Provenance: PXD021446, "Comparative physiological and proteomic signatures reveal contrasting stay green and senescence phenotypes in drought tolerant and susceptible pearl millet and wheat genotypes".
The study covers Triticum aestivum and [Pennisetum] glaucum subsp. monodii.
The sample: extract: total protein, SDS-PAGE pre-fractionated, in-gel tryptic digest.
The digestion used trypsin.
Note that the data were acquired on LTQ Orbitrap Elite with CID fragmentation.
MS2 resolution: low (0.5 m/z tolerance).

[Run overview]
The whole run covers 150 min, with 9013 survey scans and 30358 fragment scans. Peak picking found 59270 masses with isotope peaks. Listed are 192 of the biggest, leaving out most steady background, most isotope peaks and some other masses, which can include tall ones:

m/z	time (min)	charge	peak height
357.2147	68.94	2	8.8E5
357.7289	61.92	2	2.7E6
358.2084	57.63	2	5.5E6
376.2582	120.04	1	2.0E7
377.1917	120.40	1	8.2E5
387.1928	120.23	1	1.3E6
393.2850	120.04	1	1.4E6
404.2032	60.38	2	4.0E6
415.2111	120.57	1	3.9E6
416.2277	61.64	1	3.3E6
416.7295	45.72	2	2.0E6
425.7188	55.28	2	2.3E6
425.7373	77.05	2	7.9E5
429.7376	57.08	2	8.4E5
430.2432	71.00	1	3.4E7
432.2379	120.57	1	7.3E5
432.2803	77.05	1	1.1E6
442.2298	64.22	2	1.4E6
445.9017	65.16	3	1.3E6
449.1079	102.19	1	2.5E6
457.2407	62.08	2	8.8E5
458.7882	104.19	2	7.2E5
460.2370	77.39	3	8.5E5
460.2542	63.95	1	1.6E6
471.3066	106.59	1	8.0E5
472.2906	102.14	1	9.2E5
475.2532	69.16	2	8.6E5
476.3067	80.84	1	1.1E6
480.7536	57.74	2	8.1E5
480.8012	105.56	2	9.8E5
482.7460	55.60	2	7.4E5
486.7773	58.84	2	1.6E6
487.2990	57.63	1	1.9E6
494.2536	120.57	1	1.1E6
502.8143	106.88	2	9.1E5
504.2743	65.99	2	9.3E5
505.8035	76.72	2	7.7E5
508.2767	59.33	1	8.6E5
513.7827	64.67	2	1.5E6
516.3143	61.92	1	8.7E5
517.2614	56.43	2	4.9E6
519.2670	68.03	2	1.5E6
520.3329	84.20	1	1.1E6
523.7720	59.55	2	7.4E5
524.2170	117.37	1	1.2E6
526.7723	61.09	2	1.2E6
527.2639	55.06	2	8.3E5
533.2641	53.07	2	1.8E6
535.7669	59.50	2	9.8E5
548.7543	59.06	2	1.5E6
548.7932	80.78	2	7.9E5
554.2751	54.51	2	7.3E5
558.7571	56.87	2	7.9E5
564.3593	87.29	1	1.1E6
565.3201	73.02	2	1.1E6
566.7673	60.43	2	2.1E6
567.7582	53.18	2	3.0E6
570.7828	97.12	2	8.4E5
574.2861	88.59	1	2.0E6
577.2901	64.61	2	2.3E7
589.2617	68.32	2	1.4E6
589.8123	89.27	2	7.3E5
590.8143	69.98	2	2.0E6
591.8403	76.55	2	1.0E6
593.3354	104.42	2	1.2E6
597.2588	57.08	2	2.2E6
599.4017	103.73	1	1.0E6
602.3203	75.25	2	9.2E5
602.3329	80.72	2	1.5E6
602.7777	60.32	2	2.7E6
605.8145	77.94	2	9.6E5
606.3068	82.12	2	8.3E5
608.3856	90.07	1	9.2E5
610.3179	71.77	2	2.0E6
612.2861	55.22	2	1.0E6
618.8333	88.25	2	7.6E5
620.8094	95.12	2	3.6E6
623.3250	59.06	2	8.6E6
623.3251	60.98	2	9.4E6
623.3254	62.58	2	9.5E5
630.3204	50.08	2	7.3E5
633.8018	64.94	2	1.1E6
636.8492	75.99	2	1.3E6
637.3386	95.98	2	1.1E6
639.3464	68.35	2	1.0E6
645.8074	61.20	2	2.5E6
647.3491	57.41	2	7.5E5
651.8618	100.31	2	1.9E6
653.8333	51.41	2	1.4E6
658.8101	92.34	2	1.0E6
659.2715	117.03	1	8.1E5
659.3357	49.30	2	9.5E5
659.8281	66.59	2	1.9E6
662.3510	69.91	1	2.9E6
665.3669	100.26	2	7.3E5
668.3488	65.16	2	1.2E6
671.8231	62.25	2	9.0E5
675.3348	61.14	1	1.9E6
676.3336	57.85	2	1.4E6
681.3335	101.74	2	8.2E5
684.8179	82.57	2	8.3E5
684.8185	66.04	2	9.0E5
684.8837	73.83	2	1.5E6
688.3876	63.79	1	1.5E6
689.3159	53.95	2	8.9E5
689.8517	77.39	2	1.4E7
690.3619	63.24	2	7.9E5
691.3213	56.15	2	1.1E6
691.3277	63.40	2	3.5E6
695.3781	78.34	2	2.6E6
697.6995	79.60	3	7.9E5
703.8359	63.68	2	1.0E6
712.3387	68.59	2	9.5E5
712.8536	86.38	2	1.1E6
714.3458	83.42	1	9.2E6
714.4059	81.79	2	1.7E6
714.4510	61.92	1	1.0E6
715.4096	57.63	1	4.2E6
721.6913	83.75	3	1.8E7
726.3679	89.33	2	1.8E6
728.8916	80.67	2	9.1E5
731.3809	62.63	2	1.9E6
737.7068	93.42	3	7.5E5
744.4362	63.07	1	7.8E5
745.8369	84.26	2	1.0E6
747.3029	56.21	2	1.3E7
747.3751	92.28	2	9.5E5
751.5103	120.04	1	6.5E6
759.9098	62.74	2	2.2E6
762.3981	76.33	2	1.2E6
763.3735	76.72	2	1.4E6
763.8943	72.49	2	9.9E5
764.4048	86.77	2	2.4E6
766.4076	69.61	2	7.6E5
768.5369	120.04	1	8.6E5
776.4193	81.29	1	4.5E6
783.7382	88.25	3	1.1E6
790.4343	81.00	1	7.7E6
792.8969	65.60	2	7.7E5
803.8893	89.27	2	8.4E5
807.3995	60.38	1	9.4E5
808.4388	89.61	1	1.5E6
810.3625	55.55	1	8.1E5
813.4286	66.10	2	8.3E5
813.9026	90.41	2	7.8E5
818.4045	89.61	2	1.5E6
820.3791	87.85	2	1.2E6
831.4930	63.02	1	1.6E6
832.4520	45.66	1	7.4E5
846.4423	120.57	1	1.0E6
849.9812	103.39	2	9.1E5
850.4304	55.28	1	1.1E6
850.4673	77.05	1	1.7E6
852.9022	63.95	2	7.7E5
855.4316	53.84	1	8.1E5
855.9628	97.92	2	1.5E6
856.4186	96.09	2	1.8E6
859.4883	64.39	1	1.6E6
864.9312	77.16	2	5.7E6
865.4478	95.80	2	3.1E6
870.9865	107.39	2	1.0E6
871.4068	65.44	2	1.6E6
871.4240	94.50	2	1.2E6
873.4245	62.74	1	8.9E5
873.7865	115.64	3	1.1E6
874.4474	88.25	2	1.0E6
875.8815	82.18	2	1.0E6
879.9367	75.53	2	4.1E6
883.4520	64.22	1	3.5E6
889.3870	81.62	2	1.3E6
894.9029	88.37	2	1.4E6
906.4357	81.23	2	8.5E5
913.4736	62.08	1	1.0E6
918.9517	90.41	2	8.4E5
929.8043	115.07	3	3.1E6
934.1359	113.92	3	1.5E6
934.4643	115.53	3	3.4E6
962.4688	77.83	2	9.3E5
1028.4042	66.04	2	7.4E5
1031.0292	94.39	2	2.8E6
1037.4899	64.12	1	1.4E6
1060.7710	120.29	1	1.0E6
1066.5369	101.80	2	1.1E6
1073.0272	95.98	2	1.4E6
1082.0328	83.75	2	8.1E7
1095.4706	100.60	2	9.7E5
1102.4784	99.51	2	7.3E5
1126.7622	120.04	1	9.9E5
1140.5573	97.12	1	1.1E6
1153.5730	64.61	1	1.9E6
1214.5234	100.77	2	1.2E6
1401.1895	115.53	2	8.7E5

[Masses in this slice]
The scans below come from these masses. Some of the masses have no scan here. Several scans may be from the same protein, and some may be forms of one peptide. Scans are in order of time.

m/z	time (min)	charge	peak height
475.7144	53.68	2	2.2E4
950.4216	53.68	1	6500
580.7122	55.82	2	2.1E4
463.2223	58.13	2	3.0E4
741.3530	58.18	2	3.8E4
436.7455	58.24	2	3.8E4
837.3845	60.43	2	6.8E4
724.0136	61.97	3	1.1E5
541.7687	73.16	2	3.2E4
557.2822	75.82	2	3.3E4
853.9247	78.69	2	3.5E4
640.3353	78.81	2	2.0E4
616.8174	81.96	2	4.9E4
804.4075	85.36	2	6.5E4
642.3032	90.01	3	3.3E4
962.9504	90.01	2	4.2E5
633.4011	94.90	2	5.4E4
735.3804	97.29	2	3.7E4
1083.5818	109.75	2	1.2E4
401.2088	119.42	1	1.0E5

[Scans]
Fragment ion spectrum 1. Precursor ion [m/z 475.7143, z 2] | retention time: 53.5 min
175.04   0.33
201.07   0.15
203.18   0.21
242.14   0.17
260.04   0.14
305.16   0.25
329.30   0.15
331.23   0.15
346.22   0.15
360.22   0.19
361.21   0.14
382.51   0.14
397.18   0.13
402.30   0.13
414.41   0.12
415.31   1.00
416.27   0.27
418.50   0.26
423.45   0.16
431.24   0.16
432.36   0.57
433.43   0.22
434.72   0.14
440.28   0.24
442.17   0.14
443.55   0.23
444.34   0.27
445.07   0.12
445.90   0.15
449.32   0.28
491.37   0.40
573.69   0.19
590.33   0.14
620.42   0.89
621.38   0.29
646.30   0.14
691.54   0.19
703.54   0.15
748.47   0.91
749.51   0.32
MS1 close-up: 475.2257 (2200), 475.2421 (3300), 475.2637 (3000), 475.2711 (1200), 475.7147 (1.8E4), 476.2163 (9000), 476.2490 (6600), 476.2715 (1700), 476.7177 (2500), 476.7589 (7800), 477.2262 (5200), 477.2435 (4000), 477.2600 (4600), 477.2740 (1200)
Best match: DSGAEWSAK
Posterior probability: 0.99
Not ruled out: nothing close
Source protein: 60S acidic ribosomal protein P3 (LOC123157814, A0A3B6SHJ3, Triticum aestivum)
Peak assignments:
mz,ion
748.47,y7
620.42,y5
491.37,y4
175.04,a2
749.51,y7 M+1
621.38,y5 M+1
418.50,y8(2+)
305.16,y3
203.18,b2
691.54,y6
242.14,b3-H2O
331.23,b4
260.04,b3
646.30,b6
442.17,b5-H2O

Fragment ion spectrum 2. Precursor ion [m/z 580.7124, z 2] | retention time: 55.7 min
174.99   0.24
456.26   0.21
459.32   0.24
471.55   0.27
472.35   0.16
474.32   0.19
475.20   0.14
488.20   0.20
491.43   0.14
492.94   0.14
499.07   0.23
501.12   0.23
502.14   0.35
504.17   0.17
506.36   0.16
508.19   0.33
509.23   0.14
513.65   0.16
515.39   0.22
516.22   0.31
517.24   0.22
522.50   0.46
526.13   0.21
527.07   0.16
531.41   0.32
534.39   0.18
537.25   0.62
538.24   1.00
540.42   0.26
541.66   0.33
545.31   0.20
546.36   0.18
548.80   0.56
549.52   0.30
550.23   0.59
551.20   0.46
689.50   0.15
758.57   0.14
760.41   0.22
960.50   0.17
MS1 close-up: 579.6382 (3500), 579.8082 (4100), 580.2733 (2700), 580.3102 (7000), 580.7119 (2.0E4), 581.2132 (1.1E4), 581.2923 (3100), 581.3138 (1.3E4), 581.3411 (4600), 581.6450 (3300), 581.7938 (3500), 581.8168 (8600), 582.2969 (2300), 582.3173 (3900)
Best match: unassigned

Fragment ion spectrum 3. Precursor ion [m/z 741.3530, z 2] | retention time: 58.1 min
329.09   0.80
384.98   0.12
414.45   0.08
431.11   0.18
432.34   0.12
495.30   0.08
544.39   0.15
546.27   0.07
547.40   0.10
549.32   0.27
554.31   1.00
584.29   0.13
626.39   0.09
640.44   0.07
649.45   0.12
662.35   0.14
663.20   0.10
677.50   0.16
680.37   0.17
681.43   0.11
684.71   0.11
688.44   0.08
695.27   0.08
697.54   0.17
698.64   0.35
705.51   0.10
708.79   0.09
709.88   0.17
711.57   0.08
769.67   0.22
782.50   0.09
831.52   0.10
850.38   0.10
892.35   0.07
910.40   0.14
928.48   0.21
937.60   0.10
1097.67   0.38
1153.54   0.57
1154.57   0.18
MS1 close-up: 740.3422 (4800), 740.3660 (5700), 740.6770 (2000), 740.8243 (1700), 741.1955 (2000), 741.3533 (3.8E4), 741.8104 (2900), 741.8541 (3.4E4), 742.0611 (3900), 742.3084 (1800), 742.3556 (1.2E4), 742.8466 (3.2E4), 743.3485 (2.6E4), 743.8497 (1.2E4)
Best match: (+42.01)-AAAEPSGSSQPGAPGR
Posterior probability: 0.90
Not ruled out: nothing close
Source protein: Ketoreductase domain-containing protein (LOC123085414, A0A3B6HPU2, Triticum aestivum)
Peak assignments:
mz,ion
554.31,y6
329.09,y3
1153.54,b13
1097.67,y12
549.32,y12(2+)
769.67,y8
928.48,b10
1154.57,b13 M+1
910.40,b10-H2O
384.98,b4 or y8(2+)
649.45,y14(2+)
782.50,b9-H2O
626.39,b7
695.27,b8-H2O
640.44,y14-H2O(2+)

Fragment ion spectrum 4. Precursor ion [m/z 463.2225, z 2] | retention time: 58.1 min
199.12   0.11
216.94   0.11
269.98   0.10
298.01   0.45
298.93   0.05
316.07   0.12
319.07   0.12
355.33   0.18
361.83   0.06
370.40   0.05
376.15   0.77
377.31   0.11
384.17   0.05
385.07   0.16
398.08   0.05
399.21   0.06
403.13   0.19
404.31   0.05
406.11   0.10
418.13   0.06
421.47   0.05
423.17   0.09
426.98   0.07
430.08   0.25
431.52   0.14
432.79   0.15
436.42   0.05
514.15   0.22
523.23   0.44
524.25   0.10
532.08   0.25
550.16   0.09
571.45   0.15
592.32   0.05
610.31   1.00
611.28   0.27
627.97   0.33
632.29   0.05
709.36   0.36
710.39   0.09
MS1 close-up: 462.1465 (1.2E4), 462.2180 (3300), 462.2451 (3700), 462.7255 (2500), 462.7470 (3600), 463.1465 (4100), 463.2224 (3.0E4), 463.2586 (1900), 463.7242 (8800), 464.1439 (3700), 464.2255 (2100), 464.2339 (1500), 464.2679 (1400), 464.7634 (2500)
Best match: DTVSFGSGR
Posterior probability: 0.99
Not ruled out: nothing close
Source protein: Peptidase A1 domain-containing protein (LOC123150388, A0A3B6RGW4, Triticum aestivum)
Peak assignments:
mz,ion
610.31,y6
376.15,y4
298.01,b3-H2O
523.23,y5
709.36,y7
611.28,y6 M+1
403.13,b4
355.33,y7(2+)
385.07,b4-H2O
316.07,b3
319.07,y3
216.94,b2
377.31,y4 M+1
199.12,b2-H2O
524.25,y5 M+1
710.39,y7 M+1
550.16,b5
592.32,y6-H2O
404.31,b4 M+1

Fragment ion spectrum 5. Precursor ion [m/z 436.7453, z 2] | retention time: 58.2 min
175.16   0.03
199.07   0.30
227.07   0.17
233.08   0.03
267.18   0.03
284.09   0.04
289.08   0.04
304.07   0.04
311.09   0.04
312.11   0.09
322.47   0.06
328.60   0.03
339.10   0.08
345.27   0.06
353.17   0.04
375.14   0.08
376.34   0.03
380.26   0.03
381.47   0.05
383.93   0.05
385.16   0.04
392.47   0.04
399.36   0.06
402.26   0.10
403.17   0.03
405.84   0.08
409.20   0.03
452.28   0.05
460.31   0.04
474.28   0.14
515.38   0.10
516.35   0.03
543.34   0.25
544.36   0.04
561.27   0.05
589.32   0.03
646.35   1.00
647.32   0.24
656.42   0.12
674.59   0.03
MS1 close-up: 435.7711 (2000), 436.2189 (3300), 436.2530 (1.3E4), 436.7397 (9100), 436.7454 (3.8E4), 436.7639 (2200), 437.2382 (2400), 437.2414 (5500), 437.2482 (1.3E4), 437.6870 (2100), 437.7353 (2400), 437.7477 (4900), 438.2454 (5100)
Best match: LIGDVAER
Posterior probability: 0.99
Not ruled out: nothing close
Source protein: Ketoreductase domain-containing protein (LOC123085414, A0A3B6HPU2, Triticum aestivum)
Peak assignments:
mz,ion
646.35,y6
199.07,a2
647.32,y6 M+1
227.07,b2
474.28,y4
375.14,y3
399.36,b4
304.07,y2
284.09,b3
175.16,y1
589.32,y5

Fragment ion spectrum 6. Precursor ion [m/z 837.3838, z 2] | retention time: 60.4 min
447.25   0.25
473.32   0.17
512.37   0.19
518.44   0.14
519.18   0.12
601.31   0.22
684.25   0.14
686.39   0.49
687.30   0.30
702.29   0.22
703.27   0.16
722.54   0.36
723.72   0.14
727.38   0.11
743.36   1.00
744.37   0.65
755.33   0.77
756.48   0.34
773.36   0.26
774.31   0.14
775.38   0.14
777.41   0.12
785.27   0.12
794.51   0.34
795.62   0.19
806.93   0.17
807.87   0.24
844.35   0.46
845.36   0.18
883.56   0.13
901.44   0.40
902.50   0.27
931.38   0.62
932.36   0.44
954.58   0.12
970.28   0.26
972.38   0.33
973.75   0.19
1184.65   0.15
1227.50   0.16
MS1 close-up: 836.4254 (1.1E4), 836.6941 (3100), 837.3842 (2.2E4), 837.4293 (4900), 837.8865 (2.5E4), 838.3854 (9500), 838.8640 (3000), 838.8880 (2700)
Best match: (+42.01)-AEETGATAASGPAAGGEGK
Posterior probability: 0.99
Not ruled out: nothing close
Source protein: UspA domain-containing protein (LOC123102609, A0A3B6KE54, Triticum aestivum)
Peak assignments:
mz,ion
743.36,y9
755.33,b8-H2O
931.38,b10
686.39,y8
844.35,b9
932.36,b10 M+1
901.44,y11
756.48,b8-H2O M+1
972.38,y12
902.50,y11 M+1
773.36,b8
447.25,y5
601.31,b6 or y15(2+)
702.29,b7
845.36,b9 M+1
473.32,b4
1227.50,b14
1184.65,y15-NH3
774.31,b8 M+1
684.25,b7-H2O

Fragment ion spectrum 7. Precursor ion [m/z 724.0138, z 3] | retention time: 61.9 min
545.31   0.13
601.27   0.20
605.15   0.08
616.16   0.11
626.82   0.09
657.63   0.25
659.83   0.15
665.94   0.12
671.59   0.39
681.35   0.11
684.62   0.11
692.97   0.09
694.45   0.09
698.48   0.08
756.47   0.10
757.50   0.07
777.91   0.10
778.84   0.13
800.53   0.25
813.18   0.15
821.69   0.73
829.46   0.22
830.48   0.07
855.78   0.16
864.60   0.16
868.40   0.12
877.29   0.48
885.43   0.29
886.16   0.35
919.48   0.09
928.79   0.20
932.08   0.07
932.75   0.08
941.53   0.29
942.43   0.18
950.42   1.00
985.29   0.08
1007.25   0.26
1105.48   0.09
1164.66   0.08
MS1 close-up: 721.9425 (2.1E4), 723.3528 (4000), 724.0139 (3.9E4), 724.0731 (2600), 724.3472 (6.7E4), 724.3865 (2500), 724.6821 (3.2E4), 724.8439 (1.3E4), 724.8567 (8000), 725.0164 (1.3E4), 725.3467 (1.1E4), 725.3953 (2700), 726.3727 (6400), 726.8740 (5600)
Best match: SAIEQSTSDYDKEK(+43.01)LQER
Posterior probability: 0.20
Not ruled out: SAIEQSTSDYDK(+43.01)EKLQER [0.15]; none of these [0.65]
The site of the modification is ambiguous.
Source protein: Chaperonin CPN60-2, mitochondrial (LOC123119731, A0A3B5YV41, Triticum aestivum), if the peptide is right
Peak assignments (top candidate):
mz,ion
950.42,y15(2+)
821.69,y13(2+)
671.59,y16(3+)
885.43,y14(2+)
545.31,y4
616.16,b6
777.91,y12(2+)
919.48,b9
626.82,y9(2+)
698.48,y5-H2O

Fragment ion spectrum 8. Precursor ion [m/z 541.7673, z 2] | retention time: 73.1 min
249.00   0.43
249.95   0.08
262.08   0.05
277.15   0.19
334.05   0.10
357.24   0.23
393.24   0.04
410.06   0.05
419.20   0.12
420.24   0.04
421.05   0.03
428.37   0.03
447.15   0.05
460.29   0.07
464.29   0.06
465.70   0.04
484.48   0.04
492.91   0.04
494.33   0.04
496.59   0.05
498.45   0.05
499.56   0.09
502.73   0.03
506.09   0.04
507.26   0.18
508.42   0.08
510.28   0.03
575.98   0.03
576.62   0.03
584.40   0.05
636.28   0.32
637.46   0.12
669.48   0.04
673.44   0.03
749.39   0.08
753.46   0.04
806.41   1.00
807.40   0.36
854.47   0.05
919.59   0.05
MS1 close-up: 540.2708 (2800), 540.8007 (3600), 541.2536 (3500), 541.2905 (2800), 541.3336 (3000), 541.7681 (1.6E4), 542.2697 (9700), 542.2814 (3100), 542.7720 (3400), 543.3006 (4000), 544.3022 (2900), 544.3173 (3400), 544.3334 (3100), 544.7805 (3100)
Best match: YLGLENMSR
Posterior probability: 0.99
Not ruled out: nothing close
Source protein: AP-2 complex subunit alpha (CFC21_069414, A0A9R1KQQ1, Triticum aestivum)
Peak assignments:
mz,ion
806.41,y7
249.00,a2
807.40,y7 M+1
636.28,y5
277.15,b2
507.26,y4
419.20,a4
637.46,y5 M+1
334.05,b3
749.39,y6
460.29,y8(2+)
447.15,b4
919.59,y8
262.08,y2
393.24,y3
673.44,b6-NH3

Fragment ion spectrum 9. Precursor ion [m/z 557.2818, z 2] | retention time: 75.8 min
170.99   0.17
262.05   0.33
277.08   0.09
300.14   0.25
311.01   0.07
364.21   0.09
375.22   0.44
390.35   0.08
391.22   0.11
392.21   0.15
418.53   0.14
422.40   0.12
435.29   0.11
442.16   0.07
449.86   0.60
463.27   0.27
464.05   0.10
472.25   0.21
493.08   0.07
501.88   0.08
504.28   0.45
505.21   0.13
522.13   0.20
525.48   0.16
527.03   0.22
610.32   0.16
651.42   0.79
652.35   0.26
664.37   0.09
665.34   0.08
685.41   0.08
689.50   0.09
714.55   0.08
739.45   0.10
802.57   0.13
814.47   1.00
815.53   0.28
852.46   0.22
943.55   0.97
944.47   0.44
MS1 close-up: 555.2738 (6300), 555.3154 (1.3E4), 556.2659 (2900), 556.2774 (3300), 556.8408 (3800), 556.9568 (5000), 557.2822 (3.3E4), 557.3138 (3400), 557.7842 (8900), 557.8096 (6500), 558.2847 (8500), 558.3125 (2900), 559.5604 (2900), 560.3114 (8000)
Best match: AVEYFELSR
Posterior probability: 0.99
Not ruled out: nothing close
Source protein: AP-2 complex subunit alpha (CFC21_069414, A0A9R1KQQ1, Triticum aestivum)
Peak assignments:
mz,ion
814.47,y6
943.55,y7
651.42,y5
504.28,y4
944.47,y7 M+1
375.22,y3
262.05,y2
815.53,y6 M+1
463.27,b4
652.35,y5 M+1
300.14,b3
852.46,b7
472.25,y7(2+)
610.32,b5
505.21,y4 M+1
435.29,a4
739.45,b6

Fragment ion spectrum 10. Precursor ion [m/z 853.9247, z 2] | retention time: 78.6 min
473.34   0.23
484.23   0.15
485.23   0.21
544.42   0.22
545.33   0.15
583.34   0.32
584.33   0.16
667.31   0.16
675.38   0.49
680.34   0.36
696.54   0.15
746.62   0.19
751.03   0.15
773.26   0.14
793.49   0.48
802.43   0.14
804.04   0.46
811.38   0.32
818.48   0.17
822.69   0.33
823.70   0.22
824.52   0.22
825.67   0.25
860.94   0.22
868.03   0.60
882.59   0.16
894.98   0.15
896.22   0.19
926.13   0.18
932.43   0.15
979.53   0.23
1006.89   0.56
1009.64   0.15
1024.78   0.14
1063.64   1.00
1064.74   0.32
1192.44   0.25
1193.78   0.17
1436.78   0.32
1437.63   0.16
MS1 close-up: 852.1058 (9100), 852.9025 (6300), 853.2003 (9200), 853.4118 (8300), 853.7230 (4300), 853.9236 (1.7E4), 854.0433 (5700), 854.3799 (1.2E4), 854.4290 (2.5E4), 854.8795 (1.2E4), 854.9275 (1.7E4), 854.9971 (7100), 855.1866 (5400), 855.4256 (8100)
Best match: VK(+43.01)DEEGYPAMALVNK
Posterior probability: 0.85
Not ruled out: (+43.01)-VKDEEGYPAMALVNK [0.05]
The site of the modification is ambiguous.
Source protein: PH domain-containing protein (A0A3B6GMS8, Triticum aestivum)
Peak assignments (top candidate):
mz,ion
1063.64,y10
1006.89,y9
675.38,y6
1064.74,y10 M+1
1436.78,y13
1192.44,y11
473.34,y4
544.42,y5
746.62,y7
1437.63,y13 M+1

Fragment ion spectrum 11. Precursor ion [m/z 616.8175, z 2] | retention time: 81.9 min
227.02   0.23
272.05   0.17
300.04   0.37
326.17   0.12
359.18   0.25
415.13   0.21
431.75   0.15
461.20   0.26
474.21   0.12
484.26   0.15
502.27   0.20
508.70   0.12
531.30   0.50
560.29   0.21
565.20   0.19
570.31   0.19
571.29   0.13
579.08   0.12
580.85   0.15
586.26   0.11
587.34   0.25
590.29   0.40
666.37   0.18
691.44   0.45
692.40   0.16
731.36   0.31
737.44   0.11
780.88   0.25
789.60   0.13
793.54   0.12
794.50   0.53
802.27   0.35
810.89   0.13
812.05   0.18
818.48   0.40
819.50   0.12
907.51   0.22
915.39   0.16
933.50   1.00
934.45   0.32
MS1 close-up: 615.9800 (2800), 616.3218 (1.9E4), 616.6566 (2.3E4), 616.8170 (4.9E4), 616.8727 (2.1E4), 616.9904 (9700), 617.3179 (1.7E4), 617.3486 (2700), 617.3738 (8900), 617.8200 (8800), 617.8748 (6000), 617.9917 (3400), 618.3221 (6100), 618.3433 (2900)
Best match: IWDSLSGDLAR
Posterior probability: 0.99
Not ruled out: nothing close
Source protein: Anaphase-promoting complex subunit 4 WD40 domain-containing protein (CFC21_022011, A0A9R1EC08, Triticum aestivum)
Peak assignments:
mz,ion
933.50,y9
531.30,y5
818.48,y8
300.04,b2
934.45,y9 M+1
731.36,y7
359.18,y3
560.29,y10(2+)
415.13,b3
502.27,b4
272.05,a2
915.39,y9-H2O
484.26,b4-H2O
819.50,y8 M+1
474.21,y4

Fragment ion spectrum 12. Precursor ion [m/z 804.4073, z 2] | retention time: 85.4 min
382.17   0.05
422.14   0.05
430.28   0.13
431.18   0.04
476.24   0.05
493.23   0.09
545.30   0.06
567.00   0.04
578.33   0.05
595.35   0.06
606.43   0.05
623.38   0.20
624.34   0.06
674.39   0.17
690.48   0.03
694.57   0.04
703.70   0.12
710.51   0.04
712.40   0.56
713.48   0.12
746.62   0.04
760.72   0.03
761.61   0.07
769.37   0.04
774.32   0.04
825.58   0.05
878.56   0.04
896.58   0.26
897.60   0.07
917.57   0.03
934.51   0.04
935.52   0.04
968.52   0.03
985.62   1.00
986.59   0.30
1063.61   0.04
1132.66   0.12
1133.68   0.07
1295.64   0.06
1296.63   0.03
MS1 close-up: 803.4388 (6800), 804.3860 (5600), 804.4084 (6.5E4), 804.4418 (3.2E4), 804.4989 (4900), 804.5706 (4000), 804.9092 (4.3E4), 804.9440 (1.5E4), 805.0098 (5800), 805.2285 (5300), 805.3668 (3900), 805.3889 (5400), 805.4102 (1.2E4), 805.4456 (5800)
Best match: ALQYFPTIEDPSAR
Posterior probability: 0.99
Not ruled out: nothing close
Source protein: AP-2 complex subunit alpha (CFC21_069414, A0A9R1KQQ1, Triticum aestivum)
Peak assignments:
mz,ion
985.62,y9
712.40,y12(2+)
986.59,y9 M+1
623.38,b5
674.39,y6
430.28,y4
1132.66,y10
493.23,y9(2+)
1133.68,y10 M+1
1295.64,y11
624.34,b5 M+1
545.30,y5
595.35,a5
476.24,b4
606.43,b5-NH3
431.18,y4 M+1
934.51,b8
1063.61,b9
567.00,y10(2+)
1296.63,y11 M+1
968.52,y9-NH3
917.57,b8-NH3

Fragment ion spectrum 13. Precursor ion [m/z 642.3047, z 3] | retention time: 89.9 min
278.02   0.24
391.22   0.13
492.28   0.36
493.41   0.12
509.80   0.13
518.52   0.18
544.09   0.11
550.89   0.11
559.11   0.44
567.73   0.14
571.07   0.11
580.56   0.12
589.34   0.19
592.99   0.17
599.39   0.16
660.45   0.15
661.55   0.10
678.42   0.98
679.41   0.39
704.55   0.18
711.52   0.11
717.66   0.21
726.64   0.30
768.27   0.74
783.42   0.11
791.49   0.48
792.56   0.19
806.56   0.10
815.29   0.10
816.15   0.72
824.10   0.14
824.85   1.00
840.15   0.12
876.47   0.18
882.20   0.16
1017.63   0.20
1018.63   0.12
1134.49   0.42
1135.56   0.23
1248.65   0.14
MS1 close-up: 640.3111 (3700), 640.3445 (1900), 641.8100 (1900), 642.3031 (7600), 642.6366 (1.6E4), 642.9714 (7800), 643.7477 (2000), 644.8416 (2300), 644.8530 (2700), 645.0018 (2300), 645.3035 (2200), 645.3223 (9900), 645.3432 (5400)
Best match: YNPDTLDESVLWTESR
Posterior probability: 0.90
Not ruled out: nothing close
Source protein: PH domain-containing protein (A0A3B6GMS8, Triticum aestivum)
Peak assignments:
mz,ion
824.85,y14(2+)
678.42,y5
768.27,b13(2+)
791.49,y6
559.11,b10-H2O(2+)
1134.49,b10
679.41,y5 M+1
492.28,y4
278.02,b2
1135.56,b10 M+1
717.66,b12(2+)
792.56,y6 M+1
518.52,b9(2+)
704.55,b6
660.45,y5-H2O
567.73,b10(2+)
391.22,y3
493.41,y4 M+1

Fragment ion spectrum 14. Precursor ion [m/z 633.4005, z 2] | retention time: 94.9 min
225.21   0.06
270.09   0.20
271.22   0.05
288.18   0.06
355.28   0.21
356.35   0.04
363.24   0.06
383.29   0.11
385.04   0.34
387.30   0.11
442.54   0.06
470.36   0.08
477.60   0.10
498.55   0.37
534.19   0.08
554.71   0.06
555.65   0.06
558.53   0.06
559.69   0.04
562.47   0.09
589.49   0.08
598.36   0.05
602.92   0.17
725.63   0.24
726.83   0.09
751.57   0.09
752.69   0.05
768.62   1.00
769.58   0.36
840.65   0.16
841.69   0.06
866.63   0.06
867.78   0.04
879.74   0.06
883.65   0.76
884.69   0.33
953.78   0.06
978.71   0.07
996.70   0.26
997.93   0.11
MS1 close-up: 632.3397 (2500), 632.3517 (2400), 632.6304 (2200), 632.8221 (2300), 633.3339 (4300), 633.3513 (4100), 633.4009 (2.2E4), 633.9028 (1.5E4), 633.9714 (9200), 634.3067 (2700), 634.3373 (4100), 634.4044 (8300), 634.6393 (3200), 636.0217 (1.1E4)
Best match: VGIIDPLK(+43.01)VIR
Posterior probability: 0.90
Not ruled out: nothing close
Source protein: Chaperonin CPN60-2, mitochondrial (LOC123119731, A0A3B5YV41, Triticum aestivum)
Peak assignments:
mz,ion
768.62,y6
883.65,y7
498.55,b5
769.58,y6 M+1
385.04,y6(2+)
884.69,y7 M+1
996.70,y8
355.28,a4
270.09,b3
383.29,b4
387.30,y3
751.57,y6-NH3
470.36,a5
558.53,y4
442.54,y7(2+)
288.18,y2
866.63,y7-NH3
879.74,b8
752.69,y6-NH3 M+1

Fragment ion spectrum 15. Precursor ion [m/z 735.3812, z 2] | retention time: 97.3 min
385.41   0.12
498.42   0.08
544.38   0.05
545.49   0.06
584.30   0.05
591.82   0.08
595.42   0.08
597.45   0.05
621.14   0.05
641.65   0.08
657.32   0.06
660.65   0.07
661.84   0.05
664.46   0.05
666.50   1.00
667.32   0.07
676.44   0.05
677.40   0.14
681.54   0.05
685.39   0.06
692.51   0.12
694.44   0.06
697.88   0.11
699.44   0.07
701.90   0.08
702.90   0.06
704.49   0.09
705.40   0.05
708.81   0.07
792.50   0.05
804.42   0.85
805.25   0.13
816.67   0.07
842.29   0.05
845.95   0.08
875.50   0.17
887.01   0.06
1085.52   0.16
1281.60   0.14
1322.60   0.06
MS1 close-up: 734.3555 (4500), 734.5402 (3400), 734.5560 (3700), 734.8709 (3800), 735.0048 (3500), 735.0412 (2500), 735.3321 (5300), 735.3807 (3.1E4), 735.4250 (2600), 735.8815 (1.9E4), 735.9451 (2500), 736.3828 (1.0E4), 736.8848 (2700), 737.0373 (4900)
Best match: VEEPEGYAPIPVIG
Posterior probability: 0.98
Not ruled out: nothing close
Source protein: Cytochrome b561 domain-containing protein (CAMPLR22A2D_LOCUS3690, A0A9R1JHP2, Triticum aestivum)
Peak assignments:
mz,ion
666.50,y7
804.42,b7
875.50,b8
1085.52,b10
1281.60,b12
805.25,b7 M+1
385.41,y4
641.65,b6
498.42,y5
595.42,y6
667.32,y7 M+1
584.30,b5

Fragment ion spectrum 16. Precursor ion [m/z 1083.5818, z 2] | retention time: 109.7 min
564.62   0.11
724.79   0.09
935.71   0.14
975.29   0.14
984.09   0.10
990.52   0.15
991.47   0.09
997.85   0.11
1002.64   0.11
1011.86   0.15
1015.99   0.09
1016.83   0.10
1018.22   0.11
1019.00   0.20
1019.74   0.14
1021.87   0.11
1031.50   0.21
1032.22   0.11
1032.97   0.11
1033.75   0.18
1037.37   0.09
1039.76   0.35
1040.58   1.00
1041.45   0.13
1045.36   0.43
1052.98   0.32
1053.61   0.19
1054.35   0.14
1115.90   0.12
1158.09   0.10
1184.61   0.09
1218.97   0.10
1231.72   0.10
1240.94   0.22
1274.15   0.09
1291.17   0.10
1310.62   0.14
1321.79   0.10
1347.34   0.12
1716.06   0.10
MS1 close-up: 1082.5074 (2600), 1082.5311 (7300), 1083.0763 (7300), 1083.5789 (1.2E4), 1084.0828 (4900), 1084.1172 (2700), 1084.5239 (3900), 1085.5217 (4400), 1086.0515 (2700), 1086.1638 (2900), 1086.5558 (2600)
Best match: no peptide assigned

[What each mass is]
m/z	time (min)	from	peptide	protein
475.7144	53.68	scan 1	DSGAEWSAK	60S acidic ribosomal protein P3 (A0A3B6SHJ3)
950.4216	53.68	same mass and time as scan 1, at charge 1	DSGAEWSAK	60S acidic ribosomal protein P3 (A0A3B6SHJ3)
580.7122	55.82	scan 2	unassigned	-
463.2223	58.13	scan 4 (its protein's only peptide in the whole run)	DTVSFGSGR	Peptidase A1 domain-containing protein (A0A3B6RGW4) (rests on one peptide)
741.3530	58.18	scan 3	(+42.01)-AAAEPSGSSQPGAPGR	Ketoreductase domain-containing protein (A0A3B6HPU2)
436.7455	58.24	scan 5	LIGDVAER	Ketoreductase domain-containing protein (A0A3B6HPU2)
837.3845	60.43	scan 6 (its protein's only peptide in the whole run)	(+42.01)-AEETGATAASGPAAGGEGK	UspA domain-containing protein (A0A3B6KE54) (rests on one peptide)
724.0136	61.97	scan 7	SAIEQSTSDYDKEK(+43.01)LQER (only a guess)	Chaperonin CPN60-2, mitochondrial (A0A3B5YV41), if the peptide is right
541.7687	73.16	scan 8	YLGLENMSR	AP-2 complex subunit alpha (A0A9R1KQQ1)
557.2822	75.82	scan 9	AVEYFELSR	AP-2 complex subunit alpha (A0A9R1KQQ1)
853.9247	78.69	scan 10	VK(+43.01)DEEGYPAMALVNK (site uncertain)	PH domain-containing protein (A0A3B6GMS8)
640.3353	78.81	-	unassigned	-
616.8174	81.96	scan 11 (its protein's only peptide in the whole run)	IWDSLSGDLAR	Anaphase-promoting complex subunit 4 WD40 domain-containing protein (A0A9R1EC08) (rests on one peptide)
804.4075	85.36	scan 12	ALQYFPTIEDPSAR	AP-2 complex subunit alpha (A0A9R1KQQ1)
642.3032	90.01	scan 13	YNPDTLDESVLWTESR	PH domain-containing protein (A0A3B6GMS8)
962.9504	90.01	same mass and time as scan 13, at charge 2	YNPDTLDESVLWTESR	PH domain-containing protein (A0A3B6GMS8)
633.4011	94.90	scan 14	VGIIDPLK(+43.01)VIR	Chaperonin CPN60-2, mitochondrial (A0A3B5YV41)
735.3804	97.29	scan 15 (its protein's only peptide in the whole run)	VEEPEGYAPIPVIG	Cytochrome b561 domain-containing protein (A0A9R1JHP2) (rests on one peptide)
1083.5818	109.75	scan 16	unassigned	-
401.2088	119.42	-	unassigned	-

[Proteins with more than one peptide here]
- Scans 3 and 5: 2 peptides of Ketoreductase domain-containing protein (LOC123085414, A0A3B6HPU2, Triticum aestivum). These scans cover residues 2-17 and 89-96 of its 272 residues.
- Scans 8, 9 and 12: 3 peptides of AP-2 complex subunit alpha (CFC21_069414, A0A9R1KQQ1, Triticum aestivum). These scans cover residues 259-272, 339-347 and 573-581 of its 1042 residues.
- Scans 10 and 13: 2 peptides of PH domain-containing protein (A0A3B6GMS8, Triticum aestivum). These scans cover residues 230-244 and 265-280 of its 358 residues.